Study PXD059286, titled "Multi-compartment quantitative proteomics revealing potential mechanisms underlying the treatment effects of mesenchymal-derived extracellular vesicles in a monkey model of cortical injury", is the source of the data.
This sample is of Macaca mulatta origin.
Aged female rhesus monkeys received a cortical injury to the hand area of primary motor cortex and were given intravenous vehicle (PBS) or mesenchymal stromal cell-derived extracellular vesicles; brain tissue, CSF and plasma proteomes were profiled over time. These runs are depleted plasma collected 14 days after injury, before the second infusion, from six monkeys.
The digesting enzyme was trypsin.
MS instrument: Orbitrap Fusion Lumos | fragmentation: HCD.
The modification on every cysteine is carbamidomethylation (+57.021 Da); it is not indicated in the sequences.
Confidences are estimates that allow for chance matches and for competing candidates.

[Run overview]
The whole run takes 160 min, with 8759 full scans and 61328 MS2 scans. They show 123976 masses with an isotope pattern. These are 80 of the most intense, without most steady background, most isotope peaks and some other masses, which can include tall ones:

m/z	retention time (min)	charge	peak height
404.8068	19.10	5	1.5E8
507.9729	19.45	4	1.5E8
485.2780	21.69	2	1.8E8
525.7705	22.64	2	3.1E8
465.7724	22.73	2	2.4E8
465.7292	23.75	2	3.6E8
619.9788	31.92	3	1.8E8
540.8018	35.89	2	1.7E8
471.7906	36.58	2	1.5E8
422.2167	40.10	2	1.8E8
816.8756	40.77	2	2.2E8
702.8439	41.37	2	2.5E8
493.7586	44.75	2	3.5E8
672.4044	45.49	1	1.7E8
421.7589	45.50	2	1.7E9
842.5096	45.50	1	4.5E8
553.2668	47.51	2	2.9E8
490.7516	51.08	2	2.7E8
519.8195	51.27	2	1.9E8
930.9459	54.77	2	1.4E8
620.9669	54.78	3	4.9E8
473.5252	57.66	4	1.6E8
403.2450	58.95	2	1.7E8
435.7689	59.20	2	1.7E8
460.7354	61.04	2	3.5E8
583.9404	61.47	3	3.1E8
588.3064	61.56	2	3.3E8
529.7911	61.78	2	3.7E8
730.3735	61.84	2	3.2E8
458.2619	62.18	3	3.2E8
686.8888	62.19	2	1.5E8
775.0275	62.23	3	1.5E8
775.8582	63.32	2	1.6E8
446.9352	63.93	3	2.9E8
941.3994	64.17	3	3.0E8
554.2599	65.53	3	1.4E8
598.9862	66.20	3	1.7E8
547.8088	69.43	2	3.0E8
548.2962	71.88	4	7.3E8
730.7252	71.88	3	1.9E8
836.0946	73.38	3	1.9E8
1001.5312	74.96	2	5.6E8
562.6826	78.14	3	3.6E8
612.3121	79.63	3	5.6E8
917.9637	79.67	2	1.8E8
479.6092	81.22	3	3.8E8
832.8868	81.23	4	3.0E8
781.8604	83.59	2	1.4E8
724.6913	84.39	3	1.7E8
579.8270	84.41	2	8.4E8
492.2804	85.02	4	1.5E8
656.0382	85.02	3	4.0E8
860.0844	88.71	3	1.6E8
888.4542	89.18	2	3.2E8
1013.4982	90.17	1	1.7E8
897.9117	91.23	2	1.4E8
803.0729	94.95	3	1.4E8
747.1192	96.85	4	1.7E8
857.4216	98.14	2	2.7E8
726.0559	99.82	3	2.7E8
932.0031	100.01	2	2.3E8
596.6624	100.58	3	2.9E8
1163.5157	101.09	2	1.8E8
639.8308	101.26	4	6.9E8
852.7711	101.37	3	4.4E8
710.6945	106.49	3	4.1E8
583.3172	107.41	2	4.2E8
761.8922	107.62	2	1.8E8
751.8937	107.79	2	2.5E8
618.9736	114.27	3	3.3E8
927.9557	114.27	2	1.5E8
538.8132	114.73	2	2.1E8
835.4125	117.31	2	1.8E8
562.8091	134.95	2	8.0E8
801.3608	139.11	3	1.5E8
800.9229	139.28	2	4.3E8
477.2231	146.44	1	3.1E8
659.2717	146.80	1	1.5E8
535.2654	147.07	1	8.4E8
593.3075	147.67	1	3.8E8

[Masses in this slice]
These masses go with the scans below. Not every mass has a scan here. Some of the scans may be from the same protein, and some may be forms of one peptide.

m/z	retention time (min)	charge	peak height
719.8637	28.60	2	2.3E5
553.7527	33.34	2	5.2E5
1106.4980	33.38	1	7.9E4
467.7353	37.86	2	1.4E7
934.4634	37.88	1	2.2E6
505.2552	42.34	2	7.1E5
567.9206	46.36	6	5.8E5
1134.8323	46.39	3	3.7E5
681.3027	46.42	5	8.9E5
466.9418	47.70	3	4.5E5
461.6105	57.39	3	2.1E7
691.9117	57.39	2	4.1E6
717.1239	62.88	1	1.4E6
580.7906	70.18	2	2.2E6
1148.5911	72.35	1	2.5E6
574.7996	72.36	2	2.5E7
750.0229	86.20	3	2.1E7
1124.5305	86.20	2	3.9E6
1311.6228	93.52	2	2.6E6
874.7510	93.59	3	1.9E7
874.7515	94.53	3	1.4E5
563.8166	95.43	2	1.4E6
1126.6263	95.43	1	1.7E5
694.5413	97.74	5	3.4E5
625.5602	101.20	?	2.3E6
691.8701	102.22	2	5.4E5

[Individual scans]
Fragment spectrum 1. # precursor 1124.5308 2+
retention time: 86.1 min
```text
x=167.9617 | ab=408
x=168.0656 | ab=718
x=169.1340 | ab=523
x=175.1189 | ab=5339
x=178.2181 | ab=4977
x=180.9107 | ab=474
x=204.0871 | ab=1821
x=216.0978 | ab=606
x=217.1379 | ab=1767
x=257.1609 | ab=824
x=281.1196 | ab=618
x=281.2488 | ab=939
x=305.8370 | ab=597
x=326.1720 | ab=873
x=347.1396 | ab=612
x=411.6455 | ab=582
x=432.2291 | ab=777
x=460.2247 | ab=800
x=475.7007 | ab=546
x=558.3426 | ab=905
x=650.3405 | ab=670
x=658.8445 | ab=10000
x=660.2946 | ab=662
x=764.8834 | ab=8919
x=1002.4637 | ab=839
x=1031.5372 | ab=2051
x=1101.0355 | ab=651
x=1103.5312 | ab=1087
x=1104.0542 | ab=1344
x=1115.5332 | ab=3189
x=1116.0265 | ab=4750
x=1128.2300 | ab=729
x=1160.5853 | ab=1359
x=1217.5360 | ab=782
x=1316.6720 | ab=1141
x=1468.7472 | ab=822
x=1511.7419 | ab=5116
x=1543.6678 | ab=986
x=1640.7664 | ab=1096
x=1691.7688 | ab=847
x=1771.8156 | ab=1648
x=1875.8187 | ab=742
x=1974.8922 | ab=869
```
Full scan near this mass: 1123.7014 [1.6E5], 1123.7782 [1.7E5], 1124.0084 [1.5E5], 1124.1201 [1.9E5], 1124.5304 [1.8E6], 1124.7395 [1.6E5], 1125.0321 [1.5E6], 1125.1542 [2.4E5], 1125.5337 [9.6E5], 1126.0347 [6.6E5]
Peak labels:
* 175.1189 = y1
* 558.3426 = y5
* 1031.5372 = y8
* 1160.5853 = y9
* 1316.6720 = y10
* 658.8445 = y10^2+
* 764.8834 = y12^2+
* 1002.4637 = y17^2+
* 460.2247 = b5
* 1217.5360 = b11
* 1543.6678 = b13
* 1875.8187 = b16
* 1974.8922 = b17
* 257.1609 = y2-17
* 650.3405 = y10-17^2+
* 1511.7419 = y12-17
* 1640.7664 = y13-17
* 1771.8156 = y14-17
* 217.1379 = a2
* 432.2291 = a5
* 1115.5332 = precursor-18^2+
* 1116.0265 = precursor-17^2+
* 216.0978 = SGA internal
* 347.1396 = MSGA internal
Suggested sequence: IMSGAMEPDREYYFGQVVR
Posterior probability: 0.99

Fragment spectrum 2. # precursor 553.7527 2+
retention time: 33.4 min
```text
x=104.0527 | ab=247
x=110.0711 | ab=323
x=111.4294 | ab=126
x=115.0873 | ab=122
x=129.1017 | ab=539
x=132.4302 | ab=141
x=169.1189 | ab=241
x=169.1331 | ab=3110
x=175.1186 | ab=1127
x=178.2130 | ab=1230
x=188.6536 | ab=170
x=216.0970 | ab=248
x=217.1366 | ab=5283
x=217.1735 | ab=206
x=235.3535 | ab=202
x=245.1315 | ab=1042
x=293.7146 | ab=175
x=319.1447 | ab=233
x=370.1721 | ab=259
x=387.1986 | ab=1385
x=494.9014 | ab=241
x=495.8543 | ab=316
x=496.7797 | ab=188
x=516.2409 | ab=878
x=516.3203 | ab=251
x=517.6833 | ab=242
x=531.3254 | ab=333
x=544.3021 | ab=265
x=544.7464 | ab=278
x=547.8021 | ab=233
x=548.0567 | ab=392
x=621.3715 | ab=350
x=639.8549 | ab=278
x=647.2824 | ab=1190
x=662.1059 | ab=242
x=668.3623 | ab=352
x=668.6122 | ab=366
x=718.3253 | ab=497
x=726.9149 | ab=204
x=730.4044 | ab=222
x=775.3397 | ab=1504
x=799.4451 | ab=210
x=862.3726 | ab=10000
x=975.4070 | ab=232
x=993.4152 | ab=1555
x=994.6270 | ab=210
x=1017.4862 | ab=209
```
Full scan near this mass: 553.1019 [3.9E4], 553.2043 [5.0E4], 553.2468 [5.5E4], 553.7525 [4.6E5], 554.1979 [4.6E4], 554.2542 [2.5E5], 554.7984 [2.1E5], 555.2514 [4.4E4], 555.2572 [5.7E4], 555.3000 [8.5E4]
Peak labels:
* 175.1186 = y1
* 387.1986 = y3
* 516.2409 = y4
* 647.2824 = y5
* 718.3253 = y6
* 775.3397 = y7
* 862.3726 = y8
* 993.4152 = y9
* 245.1315 = b2
* 370.1721 = y3-17
* 975.4070 = y9-18
* 217.1366 = a2
* 544.7464 = precursor-18^2+
* 216.0970 = SGA internal
* 104.0527 = imm(M)
Suggested sequence: IMSGAMEPDR
Posterior probability: 0.99

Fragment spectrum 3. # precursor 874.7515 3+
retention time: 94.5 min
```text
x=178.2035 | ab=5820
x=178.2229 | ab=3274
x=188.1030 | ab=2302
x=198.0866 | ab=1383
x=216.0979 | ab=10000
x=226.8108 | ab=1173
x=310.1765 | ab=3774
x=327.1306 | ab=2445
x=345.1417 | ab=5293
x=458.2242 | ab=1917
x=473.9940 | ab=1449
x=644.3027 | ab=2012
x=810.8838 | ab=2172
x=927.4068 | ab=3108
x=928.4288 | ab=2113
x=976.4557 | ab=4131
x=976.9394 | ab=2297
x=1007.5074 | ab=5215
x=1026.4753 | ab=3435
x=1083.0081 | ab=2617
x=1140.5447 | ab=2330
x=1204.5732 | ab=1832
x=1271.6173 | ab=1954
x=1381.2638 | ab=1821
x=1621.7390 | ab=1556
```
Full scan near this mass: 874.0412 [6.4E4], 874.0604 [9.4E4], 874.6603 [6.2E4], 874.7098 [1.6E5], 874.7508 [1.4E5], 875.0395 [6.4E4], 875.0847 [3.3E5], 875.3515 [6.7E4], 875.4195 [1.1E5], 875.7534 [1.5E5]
Peak labels:
* 310.1765 = y2
* 1007.5074 = y9
* 1271.6173 = y11
* 810.8838 = y14^2+
* 1026.4753 = y18^2+
* 1083.0081 = y19^2+
* 216.0979 = b2
* 345.1417 = b3
* 458.2242 = b4
* 198.0866 = b2-18
* 327.1306 = b3-18
* 188.1030 = a2
Suggested sequence: NTEILTGSWPDHTYPEGTEAIYK
Posterior probability: 0.90

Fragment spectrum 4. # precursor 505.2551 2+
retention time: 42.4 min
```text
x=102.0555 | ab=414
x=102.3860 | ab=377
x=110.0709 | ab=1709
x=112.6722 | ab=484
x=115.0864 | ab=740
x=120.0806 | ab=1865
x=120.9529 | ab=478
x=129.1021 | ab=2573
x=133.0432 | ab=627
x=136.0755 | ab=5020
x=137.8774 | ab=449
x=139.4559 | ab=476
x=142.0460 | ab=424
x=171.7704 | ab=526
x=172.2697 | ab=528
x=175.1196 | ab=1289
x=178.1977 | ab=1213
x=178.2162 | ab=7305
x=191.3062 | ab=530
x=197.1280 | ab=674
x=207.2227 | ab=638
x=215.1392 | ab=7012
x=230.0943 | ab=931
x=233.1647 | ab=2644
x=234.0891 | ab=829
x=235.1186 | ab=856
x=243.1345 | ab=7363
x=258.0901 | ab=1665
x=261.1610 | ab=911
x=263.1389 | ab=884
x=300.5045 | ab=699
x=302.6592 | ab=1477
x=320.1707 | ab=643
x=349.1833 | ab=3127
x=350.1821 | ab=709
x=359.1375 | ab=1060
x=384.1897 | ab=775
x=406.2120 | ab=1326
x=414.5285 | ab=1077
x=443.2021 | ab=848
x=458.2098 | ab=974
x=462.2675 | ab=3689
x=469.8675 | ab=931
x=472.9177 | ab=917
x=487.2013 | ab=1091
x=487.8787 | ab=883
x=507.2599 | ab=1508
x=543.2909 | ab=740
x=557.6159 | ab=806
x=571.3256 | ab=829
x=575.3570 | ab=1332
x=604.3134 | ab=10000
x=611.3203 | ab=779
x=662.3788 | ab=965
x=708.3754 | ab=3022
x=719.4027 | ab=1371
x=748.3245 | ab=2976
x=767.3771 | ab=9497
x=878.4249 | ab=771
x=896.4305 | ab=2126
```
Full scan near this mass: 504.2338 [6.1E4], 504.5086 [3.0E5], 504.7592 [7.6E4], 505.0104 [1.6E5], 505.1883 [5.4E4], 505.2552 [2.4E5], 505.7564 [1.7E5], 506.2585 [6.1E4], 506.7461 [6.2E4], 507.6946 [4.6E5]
Peak labels:
* 406.2120 = y3
* 507.2599 = y4
* 604.3134 = y5
* 302.6592 = y5^2+
* 767.3771 = y6
* 384.1897 = y6^2+
* 243.1345 = b2
* 129.1021 = y1-18
* 215.1392 = a2
* 359.1375 = PTC internal
* 458.2098 = PTCV internal
* 102.0555 = imm(E)
* 133.0432 = imm(C(cam))
* 136.0755 = imm(Y)
Suggested sequence: LEYPTCVK
Posterior probability: 0.99

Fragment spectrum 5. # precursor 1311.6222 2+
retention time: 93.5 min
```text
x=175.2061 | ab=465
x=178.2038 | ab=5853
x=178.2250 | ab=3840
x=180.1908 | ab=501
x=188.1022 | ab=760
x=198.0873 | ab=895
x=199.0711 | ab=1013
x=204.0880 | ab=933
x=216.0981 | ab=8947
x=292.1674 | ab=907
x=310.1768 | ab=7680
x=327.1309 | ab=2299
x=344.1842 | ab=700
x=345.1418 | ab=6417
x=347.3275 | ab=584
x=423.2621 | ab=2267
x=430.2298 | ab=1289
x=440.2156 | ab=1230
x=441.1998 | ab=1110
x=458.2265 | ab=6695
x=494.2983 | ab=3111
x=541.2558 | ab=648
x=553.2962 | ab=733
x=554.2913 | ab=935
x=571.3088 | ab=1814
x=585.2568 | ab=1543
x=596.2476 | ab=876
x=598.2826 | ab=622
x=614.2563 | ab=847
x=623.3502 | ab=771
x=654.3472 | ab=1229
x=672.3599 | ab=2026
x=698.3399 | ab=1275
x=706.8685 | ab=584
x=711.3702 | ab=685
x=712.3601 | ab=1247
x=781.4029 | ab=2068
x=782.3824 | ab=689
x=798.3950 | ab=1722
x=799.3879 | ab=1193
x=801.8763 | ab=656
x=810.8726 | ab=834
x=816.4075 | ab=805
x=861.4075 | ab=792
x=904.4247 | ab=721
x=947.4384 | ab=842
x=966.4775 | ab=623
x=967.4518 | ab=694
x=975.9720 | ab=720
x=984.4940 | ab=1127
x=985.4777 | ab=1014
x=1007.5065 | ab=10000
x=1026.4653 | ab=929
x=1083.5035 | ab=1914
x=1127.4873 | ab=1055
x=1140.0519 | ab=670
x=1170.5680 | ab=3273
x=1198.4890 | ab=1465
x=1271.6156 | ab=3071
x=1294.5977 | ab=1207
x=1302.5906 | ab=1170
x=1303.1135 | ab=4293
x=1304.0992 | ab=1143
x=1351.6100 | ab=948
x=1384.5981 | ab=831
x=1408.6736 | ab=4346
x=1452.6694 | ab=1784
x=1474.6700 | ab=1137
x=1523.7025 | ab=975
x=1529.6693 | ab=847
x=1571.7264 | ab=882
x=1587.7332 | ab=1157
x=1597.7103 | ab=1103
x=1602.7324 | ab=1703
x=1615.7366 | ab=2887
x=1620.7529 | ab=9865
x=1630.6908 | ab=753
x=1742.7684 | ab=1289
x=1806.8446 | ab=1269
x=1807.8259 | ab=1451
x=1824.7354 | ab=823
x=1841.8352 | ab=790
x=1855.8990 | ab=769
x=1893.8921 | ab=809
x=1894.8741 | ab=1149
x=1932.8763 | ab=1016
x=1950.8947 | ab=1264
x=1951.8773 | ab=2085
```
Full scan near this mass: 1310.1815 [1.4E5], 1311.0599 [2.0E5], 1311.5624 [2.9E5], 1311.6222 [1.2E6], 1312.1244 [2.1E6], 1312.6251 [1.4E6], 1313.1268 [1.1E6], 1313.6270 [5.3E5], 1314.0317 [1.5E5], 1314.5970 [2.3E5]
Same neutral mass as scan 3, in a different charge state. The peaks in common include that scan's b2, b3, b4, y2, y9, y11, y14^2+ and y18^2+.
Peak labels:
* 310.1768 = y2
* 423.2621 = y3
* 494.2983 = y4
* 623.3502 = y5
* 781.4029 = y7
* 1007.5065 = y9
* 1170.5680 = y10
* 1271.6156 = y11
* 1408.6736 = y12
* 1523.7025 = y13
* 1620.7529 = y14
* 810.8726 = y14^2+
* 1806.8446 = y15
* 1893.8921 = y16
* 947.4384 = y16^2+
* 1950.8947 = y17
* 1026.4653 = y18^2+
* 216.0981 = b2
* 345.1418 = b3
* 458.2265 = b4
* 571.3088 = b5
* 672.3599 = b6
* 816.4075 = b8
* 1351.6100 = b12
* 1452.6694 = b13
* 1615.7366 = b14
* 1841.8352 = b16
* 292.1674 = y2-18
* 1602.7324 = y14-18
* 801.8763 = y14-18^2+
* 1932.8763 = y17-18
* 967.4518 = y17-17^2+
* 198.0873 = b2-18
* 199.0711 = b2-17
* 327.1309 = b3-18
* 440.2156 = b4-18
* 441.1998 = b4-17
* 553.2962 = b5-18
* 554.2913 = b5-17
* 654.3472 = b6-18
* 711.3702 = b7-18
* 712.3601 = b7-17
* 798.3950 = b8-18
* 799.3879 = b8-17
* 984.4940 = b9-18
* 985.4777 = b9-17
* 1597.7103 = b14-18
* 188.1022 = a2
* 430.2298 = a4
* 1303.1135 = precursor-17^2+
* 344.1842 = TEI internal
* 614.2563 = PDHTY internal
Suggested sequence: NTEILTGSWPDHTYPEGTEAIYK
Posterior probability: 0.99

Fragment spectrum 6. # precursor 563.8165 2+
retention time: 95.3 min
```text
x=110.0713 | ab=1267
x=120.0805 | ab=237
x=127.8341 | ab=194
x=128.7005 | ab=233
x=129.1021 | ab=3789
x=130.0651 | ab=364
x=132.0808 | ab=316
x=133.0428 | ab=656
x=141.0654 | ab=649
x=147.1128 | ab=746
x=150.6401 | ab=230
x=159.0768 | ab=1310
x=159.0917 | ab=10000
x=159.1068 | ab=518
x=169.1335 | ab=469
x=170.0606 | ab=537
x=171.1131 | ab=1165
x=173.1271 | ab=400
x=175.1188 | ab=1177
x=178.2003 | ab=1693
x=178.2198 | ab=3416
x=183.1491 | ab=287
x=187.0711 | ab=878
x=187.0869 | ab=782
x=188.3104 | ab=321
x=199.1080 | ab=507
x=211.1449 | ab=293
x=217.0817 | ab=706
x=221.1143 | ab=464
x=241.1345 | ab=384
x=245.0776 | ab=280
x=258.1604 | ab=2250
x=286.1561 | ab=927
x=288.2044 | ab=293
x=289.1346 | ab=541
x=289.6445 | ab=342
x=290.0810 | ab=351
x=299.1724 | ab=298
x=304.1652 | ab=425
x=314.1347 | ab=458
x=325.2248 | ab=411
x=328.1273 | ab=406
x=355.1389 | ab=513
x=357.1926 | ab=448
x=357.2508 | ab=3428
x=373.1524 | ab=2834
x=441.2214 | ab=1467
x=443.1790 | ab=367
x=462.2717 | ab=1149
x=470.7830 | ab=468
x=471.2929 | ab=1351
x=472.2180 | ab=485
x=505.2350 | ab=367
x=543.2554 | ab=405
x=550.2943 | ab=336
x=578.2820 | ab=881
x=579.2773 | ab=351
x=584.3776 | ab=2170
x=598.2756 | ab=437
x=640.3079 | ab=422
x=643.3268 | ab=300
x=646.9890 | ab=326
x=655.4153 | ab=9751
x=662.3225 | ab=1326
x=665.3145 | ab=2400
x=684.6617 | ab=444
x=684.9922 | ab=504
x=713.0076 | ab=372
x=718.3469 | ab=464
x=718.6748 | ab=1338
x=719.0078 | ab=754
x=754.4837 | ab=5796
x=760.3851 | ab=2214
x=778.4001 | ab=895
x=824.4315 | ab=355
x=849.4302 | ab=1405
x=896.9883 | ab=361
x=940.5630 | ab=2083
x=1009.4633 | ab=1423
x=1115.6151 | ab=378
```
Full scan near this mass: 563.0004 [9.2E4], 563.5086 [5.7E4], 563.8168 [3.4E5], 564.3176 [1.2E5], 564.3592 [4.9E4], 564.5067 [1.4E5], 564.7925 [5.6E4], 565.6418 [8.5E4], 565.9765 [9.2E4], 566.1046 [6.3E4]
Peak labels:
* 147.1128 = y1
* 357.2508 = y3
* 471.2929 = y4
* 584.3776 = y5
* 655.4153 = y6
* 754.4837 = y7
* 940.5630 = y8
* 470.7830 = y8^2+
* 187.0711 = b2
* 373.1524 = b3
* 472.2180 = b4
* 543.2554 = b5
* 129.1021 = y1-18
* 462.2717 = y8-17^2+
* 355.1389 = b3-18
* 849.4302 = b8-18
* 159.0768 = a2
* 171.1131 = VA internal
* 183.1491 = PL-28 internal
* 211.1449 = PL internal
* 258.1604 = WV-28 internal
* 286.1561 = WV internal
* 299.1724 = ALN internal
* 357.1926 = WVA internal
* 159.0917 = imm(W)
Suggested sequence: GEWVALNPLK
Posterior probability: 0.99

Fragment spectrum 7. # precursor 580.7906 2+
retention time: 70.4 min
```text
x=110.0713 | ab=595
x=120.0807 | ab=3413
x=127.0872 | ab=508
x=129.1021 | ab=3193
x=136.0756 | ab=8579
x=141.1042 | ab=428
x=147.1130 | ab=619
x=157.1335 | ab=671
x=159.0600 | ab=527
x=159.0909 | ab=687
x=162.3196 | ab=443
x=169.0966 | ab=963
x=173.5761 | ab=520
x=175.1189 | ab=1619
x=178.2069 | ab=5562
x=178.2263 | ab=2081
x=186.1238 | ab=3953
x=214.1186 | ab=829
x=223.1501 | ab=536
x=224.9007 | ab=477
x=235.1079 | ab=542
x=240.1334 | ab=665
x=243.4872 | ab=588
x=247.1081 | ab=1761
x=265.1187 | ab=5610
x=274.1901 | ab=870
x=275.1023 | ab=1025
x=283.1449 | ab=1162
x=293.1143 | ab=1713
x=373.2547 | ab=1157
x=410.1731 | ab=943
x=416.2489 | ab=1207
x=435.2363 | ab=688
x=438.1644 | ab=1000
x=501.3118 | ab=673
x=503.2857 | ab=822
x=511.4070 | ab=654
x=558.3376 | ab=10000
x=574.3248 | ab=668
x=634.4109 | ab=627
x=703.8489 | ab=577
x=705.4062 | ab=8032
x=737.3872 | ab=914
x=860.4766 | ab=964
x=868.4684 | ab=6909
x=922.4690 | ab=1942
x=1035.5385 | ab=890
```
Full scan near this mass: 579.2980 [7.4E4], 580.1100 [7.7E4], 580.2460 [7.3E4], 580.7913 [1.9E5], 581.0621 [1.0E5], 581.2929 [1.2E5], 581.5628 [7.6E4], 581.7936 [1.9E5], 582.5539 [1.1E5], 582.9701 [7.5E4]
Peak labels:
* 175.1189 = y1
* 274.1901 = y2
* 373.2547 = y3
* 501.3118 = y4
* 558.3376 = y5
* 705.4062 = y6
* 868.4684 = y7
* 293.1143 = b2
* 275.1023 = b2-18
* 438.1644 = b3-18
* 265.1187 = a2
* 120.0807 = imm(F)
* 136.0756 = imm(Y)
Suggested sequence: EYYFGQVVR
Posterior probability: 0.99
Another precursor seems to contribute: NVNFQKAINEKLGQYASPTAK [z=4] - y1 147.1130, b2 214.1186, y4 416.2489, y5 503.2857, y6 574.3248, y7 737.3872, y9 922.4690

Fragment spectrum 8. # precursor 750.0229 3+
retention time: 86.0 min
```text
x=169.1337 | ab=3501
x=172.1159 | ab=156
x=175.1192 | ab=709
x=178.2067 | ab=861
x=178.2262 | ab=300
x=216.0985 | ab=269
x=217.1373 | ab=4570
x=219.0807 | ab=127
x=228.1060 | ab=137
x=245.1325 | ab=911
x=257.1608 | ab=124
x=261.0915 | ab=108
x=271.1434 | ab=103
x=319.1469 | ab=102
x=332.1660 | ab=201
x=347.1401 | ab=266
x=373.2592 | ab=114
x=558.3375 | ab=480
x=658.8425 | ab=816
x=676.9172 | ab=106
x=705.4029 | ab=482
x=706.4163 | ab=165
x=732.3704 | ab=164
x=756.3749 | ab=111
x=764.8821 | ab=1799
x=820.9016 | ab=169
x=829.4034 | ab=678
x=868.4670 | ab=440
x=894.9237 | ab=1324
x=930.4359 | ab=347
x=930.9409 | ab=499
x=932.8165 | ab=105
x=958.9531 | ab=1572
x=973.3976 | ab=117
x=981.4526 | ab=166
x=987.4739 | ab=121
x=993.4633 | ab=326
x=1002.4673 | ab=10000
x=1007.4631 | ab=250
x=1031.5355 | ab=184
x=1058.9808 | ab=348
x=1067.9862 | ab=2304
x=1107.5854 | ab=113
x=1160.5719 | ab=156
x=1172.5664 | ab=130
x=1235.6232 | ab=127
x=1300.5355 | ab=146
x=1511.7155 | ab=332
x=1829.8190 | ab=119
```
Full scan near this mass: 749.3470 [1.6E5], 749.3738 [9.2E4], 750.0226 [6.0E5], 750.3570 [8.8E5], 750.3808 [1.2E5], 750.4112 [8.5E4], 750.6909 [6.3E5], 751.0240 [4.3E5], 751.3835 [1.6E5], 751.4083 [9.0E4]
The same neutral mass as scan 1, at another charge and at about the same time. The peaks in common include that scan's y1, y5, y8, y9, y10^2+, y12^2+ and y17^2+.
Peak labels:
* 175.1192 = y1
* 373.2592 = y3
* 558.3375 = y5
* 705.4029 = y6
* 868.4670 = y7
* 1031.5355 = y8
* 1160.5719 = y9
* 658.8425 = y10^2+
* 764.8821 = y12^2+
* 829.4034 = y13^2+
* 894.9237 = y14^2+
* 930.4359 = y15^2+
* 958.9531 = y16^2+
* 1002.4673 = y17^2+
* 1067.9862 = y18^2+
* 245.1325 = b2
* 332.1660 = b3
* 257.1608 = y2-17
* 1511.7155 = y12-17
* 756.3749 = y12-17^2+
* 993.4633 = y17-18^2+
* 1058.9808 = y18-18^2+
* 217.1373 = a2
* 216.0985 = SGA internal
* 219.0807 = MS internal
* 261.0915 = ME internal
* 347.1401 = MSGA internal
* 930.9409 = y15^2+ iso1
Suggested sequence: IMSGAMEPDREYYFGQVVR
Posterior probability: 0.99

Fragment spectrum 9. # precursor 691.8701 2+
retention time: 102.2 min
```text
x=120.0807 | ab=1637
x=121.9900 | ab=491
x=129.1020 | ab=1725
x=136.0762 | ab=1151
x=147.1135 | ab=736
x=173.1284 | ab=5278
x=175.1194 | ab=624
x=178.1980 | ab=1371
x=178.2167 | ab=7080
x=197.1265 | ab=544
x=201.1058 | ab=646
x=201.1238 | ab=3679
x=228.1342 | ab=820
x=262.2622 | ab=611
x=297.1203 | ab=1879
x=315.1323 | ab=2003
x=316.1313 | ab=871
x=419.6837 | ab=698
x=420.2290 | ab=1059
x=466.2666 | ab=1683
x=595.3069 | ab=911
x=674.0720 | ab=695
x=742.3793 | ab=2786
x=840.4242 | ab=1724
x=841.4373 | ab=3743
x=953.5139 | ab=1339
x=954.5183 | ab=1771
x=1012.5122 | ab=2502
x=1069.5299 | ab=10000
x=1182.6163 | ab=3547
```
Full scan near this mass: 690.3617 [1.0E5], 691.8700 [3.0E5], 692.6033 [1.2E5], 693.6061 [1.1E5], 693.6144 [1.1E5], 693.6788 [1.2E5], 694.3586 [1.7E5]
Peak labels:
* 147.1135 = y1
* 466.2666 = y4
* 595.3069 = y5
* 742.3793 = y6
* 841.4373 = y7
* 1012.5122 = y9
* 1069.5299 = y10
* 1182.6163 = y11
* 201.1238 = b2
* 129.1020 = y1-18
* 173.1284 = a2
* 228.1342 = IGG internal
* 120.0807 = imm(F)
* 136.0762 = imm(Y)
Suggested sequence: SLIGGNVFEYGVK
Posterior probability: 0.99

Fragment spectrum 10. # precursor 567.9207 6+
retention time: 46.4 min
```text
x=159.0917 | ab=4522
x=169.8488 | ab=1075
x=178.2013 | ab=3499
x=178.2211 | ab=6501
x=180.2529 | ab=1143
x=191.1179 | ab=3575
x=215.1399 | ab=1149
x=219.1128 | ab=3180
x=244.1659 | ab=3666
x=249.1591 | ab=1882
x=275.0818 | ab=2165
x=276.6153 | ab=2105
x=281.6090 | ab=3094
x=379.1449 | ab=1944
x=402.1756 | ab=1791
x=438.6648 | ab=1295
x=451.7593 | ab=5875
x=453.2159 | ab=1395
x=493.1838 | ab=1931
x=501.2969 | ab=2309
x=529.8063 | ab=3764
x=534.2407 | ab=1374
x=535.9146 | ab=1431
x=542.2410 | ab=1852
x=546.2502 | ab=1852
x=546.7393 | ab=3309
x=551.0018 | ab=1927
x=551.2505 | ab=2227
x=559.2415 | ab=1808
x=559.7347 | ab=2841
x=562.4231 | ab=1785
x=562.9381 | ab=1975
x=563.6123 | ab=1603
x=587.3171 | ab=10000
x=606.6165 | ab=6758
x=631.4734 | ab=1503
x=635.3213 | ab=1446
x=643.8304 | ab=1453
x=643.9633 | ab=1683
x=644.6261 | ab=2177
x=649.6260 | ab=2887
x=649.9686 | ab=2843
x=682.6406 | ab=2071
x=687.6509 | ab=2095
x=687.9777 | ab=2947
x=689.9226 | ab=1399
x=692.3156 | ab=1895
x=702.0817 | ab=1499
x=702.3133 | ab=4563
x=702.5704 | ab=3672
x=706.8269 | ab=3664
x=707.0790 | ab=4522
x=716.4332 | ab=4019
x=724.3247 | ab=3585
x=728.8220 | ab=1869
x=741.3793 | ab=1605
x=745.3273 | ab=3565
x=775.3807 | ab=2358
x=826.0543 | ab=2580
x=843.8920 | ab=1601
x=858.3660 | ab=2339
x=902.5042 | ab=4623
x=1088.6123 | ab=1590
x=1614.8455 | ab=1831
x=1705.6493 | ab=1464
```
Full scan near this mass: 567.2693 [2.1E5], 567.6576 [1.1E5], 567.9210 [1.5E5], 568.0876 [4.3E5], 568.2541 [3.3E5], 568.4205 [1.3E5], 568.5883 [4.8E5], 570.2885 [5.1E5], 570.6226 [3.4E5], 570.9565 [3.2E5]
Peak labels:
* 244.1659 = y2
* 501.2969 = y4
* 716.4332 = y6
* 902.5042 = y7
* 451.7593 = y7^2+
* 529.8063 = y9^2+
* 587.3171 = y10^2+
* 775.3807 = y13^2+
* 843.8920 = y14^2+
* 562.9381 = y14^3+
* 606.6165 = y15^3+
* 649.6260 = y16^3+
* 687.6509 = y17^3+
* 219.1128 = b2
* 379.1449 = b3
* 493.1838 = b4
* 728.8220 = b13^2+
* 191.1179 = a2
* 159.0917 = imm(W)
Suggested sequence: FACNSGYKIEGDNEMHCSEDGVWSKEKPK
Posterior probability: 0.99

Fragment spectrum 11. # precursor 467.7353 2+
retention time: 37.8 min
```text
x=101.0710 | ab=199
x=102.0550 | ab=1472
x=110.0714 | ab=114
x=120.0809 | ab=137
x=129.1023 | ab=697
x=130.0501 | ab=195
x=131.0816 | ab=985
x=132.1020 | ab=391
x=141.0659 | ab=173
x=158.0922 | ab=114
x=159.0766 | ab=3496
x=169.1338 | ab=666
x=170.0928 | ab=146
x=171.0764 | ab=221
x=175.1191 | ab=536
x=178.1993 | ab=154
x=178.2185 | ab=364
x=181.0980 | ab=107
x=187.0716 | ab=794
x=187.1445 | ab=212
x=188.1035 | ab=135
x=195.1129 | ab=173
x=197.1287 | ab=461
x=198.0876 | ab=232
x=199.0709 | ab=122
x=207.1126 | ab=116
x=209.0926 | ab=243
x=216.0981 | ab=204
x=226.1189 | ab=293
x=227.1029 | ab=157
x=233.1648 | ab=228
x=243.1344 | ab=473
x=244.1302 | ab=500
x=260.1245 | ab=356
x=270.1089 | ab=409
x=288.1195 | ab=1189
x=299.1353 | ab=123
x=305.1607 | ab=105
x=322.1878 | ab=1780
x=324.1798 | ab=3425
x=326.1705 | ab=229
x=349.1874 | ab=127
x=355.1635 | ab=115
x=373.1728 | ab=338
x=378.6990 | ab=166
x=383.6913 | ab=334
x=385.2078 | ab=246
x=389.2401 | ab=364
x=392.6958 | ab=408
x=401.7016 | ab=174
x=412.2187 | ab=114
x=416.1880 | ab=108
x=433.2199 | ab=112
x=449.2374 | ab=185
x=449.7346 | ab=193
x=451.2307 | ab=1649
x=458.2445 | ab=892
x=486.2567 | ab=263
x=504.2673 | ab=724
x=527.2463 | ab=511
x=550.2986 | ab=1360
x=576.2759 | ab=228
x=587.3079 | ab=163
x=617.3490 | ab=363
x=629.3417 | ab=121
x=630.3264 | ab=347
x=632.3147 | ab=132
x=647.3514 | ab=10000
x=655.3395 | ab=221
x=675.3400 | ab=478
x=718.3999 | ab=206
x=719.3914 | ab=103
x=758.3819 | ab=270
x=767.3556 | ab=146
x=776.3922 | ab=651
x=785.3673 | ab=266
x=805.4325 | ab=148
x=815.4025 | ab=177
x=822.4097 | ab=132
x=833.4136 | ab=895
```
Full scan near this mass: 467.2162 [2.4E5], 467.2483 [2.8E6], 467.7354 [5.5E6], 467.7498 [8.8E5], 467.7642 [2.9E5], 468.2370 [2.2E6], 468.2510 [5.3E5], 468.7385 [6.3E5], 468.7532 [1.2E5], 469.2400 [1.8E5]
Peak labels:
* 175.1191 = y1
* 322.1878 = y2
* 451.2307 = y3
* 550.2986 = y4
* 647.3514 = y5
* 324.1798 = y5^2+
* 776.3922 = y6
* 833.4136 = y7
* 159.0766 = b2
* 288.1195 = b3
* 158.0922 = y1-17
* 305.1607 = y2-17
* 433.2199 = y3-18
* 629.3417 = y5-18
* 630.3264 = y5-17
* 758.3819 = y6-18
* 815.4025 = y7-18
* 141.0659 = b2-18
* 270.1089 = b3-18
* 131.0816 = a2
* 260.1245 = a3
* 169.1338 = PV-28 internal
* 187.0716 = GE internal
* 197.1287 = PV internal
* 209.0926 = EP-18 internal
* 227.1029 = EP internal
* 326.1705 = EPV internal
* 102.0550 = imm(E)
* 120.0809 = imm(F)
Suggested sequence: TGEPVEFR
Posterior probability: 0.99

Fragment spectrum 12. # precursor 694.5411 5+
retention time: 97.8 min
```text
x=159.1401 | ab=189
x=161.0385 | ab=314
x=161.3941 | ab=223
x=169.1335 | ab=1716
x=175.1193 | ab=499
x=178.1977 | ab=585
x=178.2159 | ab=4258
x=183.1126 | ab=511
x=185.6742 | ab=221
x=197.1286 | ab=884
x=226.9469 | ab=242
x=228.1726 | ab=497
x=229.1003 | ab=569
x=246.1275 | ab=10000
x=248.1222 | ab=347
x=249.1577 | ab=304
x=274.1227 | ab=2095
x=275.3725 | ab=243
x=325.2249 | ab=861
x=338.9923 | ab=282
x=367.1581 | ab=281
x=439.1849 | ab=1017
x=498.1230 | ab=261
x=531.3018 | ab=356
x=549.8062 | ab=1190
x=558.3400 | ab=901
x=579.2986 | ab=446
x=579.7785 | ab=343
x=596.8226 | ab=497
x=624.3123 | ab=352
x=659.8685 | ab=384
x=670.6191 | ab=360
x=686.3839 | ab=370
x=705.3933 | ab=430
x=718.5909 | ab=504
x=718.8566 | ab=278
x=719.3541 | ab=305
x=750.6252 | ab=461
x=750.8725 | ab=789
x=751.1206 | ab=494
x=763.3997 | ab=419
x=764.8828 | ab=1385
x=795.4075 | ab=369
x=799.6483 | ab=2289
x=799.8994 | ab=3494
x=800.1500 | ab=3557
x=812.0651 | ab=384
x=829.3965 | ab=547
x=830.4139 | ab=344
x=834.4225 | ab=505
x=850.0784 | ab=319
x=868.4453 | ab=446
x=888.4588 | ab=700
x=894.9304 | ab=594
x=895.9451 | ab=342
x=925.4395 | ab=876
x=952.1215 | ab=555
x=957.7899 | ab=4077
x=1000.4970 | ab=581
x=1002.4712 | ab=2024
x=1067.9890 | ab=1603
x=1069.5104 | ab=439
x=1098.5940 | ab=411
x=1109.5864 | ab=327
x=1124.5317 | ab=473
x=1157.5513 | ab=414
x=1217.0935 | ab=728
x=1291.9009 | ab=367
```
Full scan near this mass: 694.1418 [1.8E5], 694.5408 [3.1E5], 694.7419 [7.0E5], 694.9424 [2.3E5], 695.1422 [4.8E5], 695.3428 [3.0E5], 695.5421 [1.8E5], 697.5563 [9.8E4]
Against scan 1, the neutral mass is about 1220.62 Da heavier. The peaks in common include scan 1's y1, y5, y12^2+ and y17^2+.
Peak labels:
* 175.1193 = y1
* 558.3400 = y5
* 764.8828 = y12^2+
* 829.3965 = y13^2+
* 894.9304 = y14^2+
* 1002.4712 = y17^2+
* 1067.9890 = y18^2+
* 1124.5317 = y19^2+
* 1217.0935 = y21^2+
* 850.0784 = y22^3+
* 925.4395 = y24^3+
* 957.7899 = y25^3+
* 1000.4970 = y26^3+
* 274.1227 = b2
* 246.1275 = a2
* 169.1335 = PV-28 internal
* 197.1286 = PV internal
* 228.1726 = VK internal
* 325.2249 = PVK internal
* 439.1849 = PPEN[Deamidated] internal
Suggested sequence: CLPVKPPEN[Deamidated]GKIMSGAMEPDREYYFGQVVR
Posterior probability: 0.85

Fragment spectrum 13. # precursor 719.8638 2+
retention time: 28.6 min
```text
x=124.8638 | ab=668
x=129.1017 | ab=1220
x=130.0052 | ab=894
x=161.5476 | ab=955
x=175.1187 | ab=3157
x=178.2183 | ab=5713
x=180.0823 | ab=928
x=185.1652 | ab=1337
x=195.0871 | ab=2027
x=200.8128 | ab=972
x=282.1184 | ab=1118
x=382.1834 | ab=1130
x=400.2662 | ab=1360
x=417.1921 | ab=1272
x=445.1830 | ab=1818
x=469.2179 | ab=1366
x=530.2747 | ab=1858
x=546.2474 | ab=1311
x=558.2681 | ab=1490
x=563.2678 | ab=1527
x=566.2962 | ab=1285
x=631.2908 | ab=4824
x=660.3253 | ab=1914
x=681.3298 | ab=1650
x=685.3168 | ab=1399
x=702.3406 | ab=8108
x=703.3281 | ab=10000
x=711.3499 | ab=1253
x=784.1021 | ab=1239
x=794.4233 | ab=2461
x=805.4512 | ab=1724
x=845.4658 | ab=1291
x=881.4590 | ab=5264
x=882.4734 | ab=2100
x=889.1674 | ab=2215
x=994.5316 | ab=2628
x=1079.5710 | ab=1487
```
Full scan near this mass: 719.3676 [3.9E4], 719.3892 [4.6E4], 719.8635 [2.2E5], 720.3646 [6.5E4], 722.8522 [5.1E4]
Peak labels:
* 175.1187 = y1
* 794.4233 = y7
* 881.4590 = y8
* 994.5316 = y9
* 566.2962 = y10^2+
* 445.1830 = b4
* 558.2681 = b5
* 530.2747 = a5
* 711.3499 = precursor-17^2+
Suggested sequence: SGYHLSPNSHALR
Posterior probability: 0.90

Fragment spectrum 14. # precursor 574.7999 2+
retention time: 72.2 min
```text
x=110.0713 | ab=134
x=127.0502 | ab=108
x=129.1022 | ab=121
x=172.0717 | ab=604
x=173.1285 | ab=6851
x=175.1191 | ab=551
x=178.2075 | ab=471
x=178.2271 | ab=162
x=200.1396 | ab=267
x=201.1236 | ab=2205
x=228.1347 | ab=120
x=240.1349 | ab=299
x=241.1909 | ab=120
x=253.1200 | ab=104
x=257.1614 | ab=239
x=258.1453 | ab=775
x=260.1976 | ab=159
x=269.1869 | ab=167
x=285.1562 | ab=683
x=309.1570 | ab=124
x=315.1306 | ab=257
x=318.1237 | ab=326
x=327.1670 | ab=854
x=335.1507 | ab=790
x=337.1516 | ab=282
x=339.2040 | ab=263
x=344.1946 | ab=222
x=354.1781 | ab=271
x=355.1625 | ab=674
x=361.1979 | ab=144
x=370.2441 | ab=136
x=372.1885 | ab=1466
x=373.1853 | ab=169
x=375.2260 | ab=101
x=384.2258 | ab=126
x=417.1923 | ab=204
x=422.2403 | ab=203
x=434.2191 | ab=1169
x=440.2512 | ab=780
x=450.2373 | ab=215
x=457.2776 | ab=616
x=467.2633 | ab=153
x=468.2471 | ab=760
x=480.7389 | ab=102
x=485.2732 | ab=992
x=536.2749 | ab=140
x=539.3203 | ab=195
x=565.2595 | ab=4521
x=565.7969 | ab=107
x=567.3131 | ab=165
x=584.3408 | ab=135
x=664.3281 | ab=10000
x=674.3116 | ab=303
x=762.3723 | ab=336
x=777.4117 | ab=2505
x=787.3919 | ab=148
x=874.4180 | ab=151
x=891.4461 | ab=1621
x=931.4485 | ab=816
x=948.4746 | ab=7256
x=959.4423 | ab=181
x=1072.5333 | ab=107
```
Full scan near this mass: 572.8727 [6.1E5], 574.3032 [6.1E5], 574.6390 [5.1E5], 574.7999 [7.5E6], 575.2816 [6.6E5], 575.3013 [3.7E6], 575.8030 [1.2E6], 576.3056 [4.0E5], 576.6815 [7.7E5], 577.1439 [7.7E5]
Peak labels:
* 175.1191 = y1
* 335.1507 = y2
* 434.2191 = y3
* 565.2595 = y4
* 664.3281 = y5
* 777.4117 = y6
* 948.4746 = y8
* 201.1236 = b2
* 258.1453 = b3
* 372.1885 = b4
* 485.2732 = b5
* 584.3408 = b6
* 318.1237 = y2-17
* 417.1923 = y3-17
* 931.4485 = y8-17
* 240.1349 = b3-18
* 354.1781 = b4-18
* 355.1625 = b4-17
* 467.2633 = b5-18
* 468.2471 = b5-17
* 567.3131 = b6-17
* 173.1285 = a2
* 344.1946 = a4
* 457.2776 = a5
* 565.7969 = precursor-18^2+
* 172.0717 = GN internal
* 200.1396 = NI-28 internal
* 228.1347 = NI internal
* 285.1562 = LGN internal
* 384.2258 = GNIV internal
Suggested sequence: SLGNIVMVCR
Posterior probability: 0.99

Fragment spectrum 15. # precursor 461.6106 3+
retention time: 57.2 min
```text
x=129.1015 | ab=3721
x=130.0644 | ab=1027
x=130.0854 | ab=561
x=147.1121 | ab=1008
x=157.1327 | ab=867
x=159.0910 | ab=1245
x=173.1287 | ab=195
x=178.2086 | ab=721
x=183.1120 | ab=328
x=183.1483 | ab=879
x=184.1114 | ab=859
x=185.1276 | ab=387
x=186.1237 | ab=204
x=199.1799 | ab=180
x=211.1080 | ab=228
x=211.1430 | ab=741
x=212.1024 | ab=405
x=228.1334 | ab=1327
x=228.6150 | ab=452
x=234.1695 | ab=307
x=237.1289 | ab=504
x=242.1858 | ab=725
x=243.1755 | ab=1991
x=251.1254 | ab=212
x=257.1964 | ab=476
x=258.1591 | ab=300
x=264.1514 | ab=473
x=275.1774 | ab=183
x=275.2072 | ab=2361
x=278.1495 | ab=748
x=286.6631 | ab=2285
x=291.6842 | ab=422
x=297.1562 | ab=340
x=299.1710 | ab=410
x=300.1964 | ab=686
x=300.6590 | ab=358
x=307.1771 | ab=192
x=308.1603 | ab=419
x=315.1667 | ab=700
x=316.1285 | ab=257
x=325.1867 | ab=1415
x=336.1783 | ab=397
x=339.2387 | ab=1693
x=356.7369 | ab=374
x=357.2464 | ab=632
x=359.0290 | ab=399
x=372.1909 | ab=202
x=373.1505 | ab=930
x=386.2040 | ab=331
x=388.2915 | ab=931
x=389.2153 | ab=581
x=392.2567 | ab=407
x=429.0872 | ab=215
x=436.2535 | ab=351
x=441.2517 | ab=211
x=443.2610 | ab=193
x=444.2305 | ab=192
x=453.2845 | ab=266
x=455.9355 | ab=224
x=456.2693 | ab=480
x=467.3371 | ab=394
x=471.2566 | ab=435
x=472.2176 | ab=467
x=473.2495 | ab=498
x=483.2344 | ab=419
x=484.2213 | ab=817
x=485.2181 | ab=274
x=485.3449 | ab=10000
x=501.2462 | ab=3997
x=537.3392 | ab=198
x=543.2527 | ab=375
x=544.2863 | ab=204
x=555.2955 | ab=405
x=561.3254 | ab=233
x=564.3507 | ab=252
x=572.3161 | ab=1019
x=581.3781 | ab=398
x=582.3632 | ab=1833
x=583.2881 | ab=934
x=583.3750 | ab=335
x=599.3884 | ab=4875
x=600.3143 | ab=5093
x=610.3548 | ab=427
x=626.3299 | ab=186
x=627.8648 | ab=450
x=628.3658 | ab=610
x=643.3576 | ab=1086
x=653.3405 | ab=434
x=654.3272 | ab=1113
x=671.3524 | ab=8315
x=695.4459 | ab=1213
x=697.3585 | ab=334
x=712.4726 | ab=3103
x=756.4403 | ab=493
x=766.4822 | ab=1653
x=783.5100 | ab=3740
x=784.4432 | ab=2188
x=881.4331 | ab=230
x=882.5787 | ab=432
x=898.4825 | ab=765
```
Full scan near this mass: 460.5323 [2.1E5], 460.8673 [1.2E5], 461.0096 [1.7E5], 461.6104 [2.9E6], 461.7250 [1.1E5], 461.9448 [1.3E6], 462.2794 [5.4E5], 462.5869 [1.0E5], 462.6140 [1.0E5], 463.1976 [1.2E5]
Peak labels:
* 147.1121 = y1
* 275.2072 = y2
* 388.2915 = y3
* 485.3449 = y4
* 243.1755 = y4^2+
* 599.3884 = y5
* 300.1964 = y5^2+
* 712.4726 = y6
* 356.7369 = y6^2+
* 783.5100 = y7
* 392.2567 = y7^2+
* 882.5787 = y8
* 627.8648 = y11^2+
* 186.1237 = b2
* 315.1667 = b3
* 501.2462 = b4
* 251.1254 = b4^2+
* 600.3143 = b5
* 300.6590 = b5^2+
* 671.3524 = b6
* 336.1783 = b6^2+
* 784.4432 = b7
* 898.4825 = b8
* 129.1015 = y1-18
* 130.0854 = y1-17
* 257.1964 = y2-18
* 467.3371 = y4-18
* 582.3632 = y5-17
* 291.6842 = y5-17^2+
* 695.4459 = y6-17
* 766.4822 = y7-17
* 297.1562 = b3-18
* 483.2344 = b4-18
* 484.2213 = b4-17
* 583.2881 = b5-17
* 653.3405 = b6-18
* 654.3272 = b6-17
* 473.2495 = a4
* 572.3161 = a5
* 643.3576 = a6
* 756.4403 = a7
* 455.9355 = precursor-17^3+
* 157.1327 = AL-28 internal
* 183.1483 = PL-28 internal
* 185.1276 = AL internal
* 211.1430 = PL internal
* 212.1024 = NP internal
* 228.1334 = LN internal
* 242.1858 = LK internal
* 299.1710 = ALN internal
* 316.1285 = EW internal
* 325.1867 = LNP internal
* 339.2387 = PLK internal
* 373.1505 = GEW internal
* 453.2845 = NPLK internal
* 472.2176 = GEWV internal
* 159.0910 = imm(W)
* 628.3658 = y11^2+ iso1
Suggested sequence: KGEWVALNPLKK
Posterior probability: 0.99

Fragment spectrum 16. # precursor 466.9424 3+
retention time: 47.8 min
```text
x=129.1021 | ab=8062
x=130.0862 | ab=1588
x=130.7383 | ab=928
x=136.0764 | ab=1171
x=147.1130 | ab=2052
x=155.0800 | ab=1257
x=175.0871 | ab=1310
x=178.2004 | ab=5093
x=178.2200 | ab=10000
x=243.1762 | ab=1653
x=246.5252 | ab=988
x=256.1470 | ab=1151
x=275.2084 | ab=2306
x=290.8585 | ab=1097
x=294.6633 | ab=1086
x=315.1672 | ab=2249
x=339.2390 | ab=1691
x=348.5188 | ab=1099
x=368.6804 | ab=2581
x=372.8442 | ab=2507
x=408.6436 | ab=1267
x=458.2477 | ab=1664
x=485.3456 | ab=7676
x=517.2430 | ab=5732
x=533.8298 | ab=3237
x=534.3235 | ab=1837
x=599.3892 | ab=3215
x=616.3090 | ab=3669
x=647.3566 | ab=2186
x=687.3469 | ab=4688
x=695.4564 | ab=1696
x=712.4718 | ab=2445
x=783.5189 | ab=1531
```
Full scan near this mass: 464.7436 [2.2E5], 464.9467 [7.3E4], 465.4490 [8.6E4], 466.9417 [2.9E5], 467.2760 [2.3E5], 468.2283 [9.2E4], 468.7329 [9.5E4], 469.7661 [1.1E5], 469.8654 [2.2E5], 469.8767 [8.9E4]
Compared with scan 15, this peptide measures about 16.00 Da heavier. Shared peaks include scan 15's b3, y1, y2, y4, y4^2+, y5 and y6. Moved by the same mass: scan 15's b4 to 517.2430, b5 to 616.3090, b6 to 687.3469.
Peak labels:
* 147.1130 = y1
* 275.2084 = y2
* 485.3456 = y4
* 243.1762 = y4^2+
* 599.3892 = y5
* 712.4718 = y6
* 315.1672 = b3
* 517.2430 = b4
* 616.3090 = b5
* 687.3469 = b6
* 129.1021 = y1-18
* 130.0862 = y1-17
* 339.2390 = PLK internal
Suggested sequence: KGEW[Oxidation]VALNPLKK
Posterior probability: 0.90

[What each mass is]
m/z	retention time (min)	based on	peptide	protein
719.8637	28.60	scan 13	SGYHLSPNSHALR	a variant or close relative of CFH
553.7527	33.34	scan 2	IMSGAMEPDR	a variant or close relative of CFH
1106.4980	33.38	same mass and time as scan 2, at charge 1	IMSGAMEPDR	a variant or close relative of CFH
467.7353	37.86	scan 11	TGEPVEFR	a variant or close relative of CFH
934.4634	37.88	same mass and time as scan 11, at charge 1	TGEPVEFR	a variant or close relative of CFH
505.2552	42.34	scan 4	LEYPTCVK	a variant or close relative of CFH
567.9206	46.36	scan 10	FACNSGYKIEGDNEMHCSEDGVWSKEKPK	CFH
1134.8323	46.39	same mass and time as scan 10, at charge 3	FACNSGYKIEGDNEMHCSEDGVWSKEKPK	CFH
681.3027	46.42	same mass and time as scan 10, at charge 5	FACNSGYKIEGDNEMHCSEDGVWSKEKPK	CFH
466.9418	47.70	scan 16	KGEW[Oxidation]VALNPLKK	CFH
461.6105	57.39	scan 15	KGEWVALNPLKK	CFH
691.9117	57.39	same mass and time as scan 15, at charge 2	KGEWVALNPLKK	CFH
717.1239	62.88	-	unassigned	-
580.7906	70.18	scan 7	EYYFGQVVR	CFH
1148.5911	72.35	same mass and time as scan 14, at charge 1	SLGNIVMVCR	CFH
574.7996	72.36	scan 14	SLGNIVMVCR	CFH
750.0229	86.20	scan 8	IMSGAMEPDREYYFGQVVR	a variant or close relative of CFH
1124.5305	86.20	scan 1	IMSGAMEPDREYYFGQVVR	a variant or close relative of CFH
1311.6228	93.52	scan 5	NTEILTGSWPDHTYPEGTEAIYK	CFH
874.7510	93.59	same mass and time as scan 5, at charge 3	NTEILTGSWPDHTYPEGTEAIYK	CFH
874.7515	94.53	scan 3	NTEILTGSWPDHTYPEGTEAIYK	CFH
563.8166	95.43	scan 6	GEWVALNPLK	CFH
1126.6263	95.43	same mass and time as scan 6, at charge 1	GEWVALNPLK	CFH
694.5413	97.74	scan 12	CLPVKPPEN[Deamidated]GKIMSGAMEPDREYYFGQVVR	a variant or close relative of CFH
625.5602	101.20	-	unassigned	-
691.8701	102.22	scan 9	SLIGGNVFEYGVK	CFH

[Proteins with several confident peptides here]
- Scans 1, 2, 3, 4, 5, 6, 7, 8, 9, 10, 11, 12, 13, 14, 15 and 16: 13 peptides of Complement factor H (CFH, H9H3P6) or of its close relatives.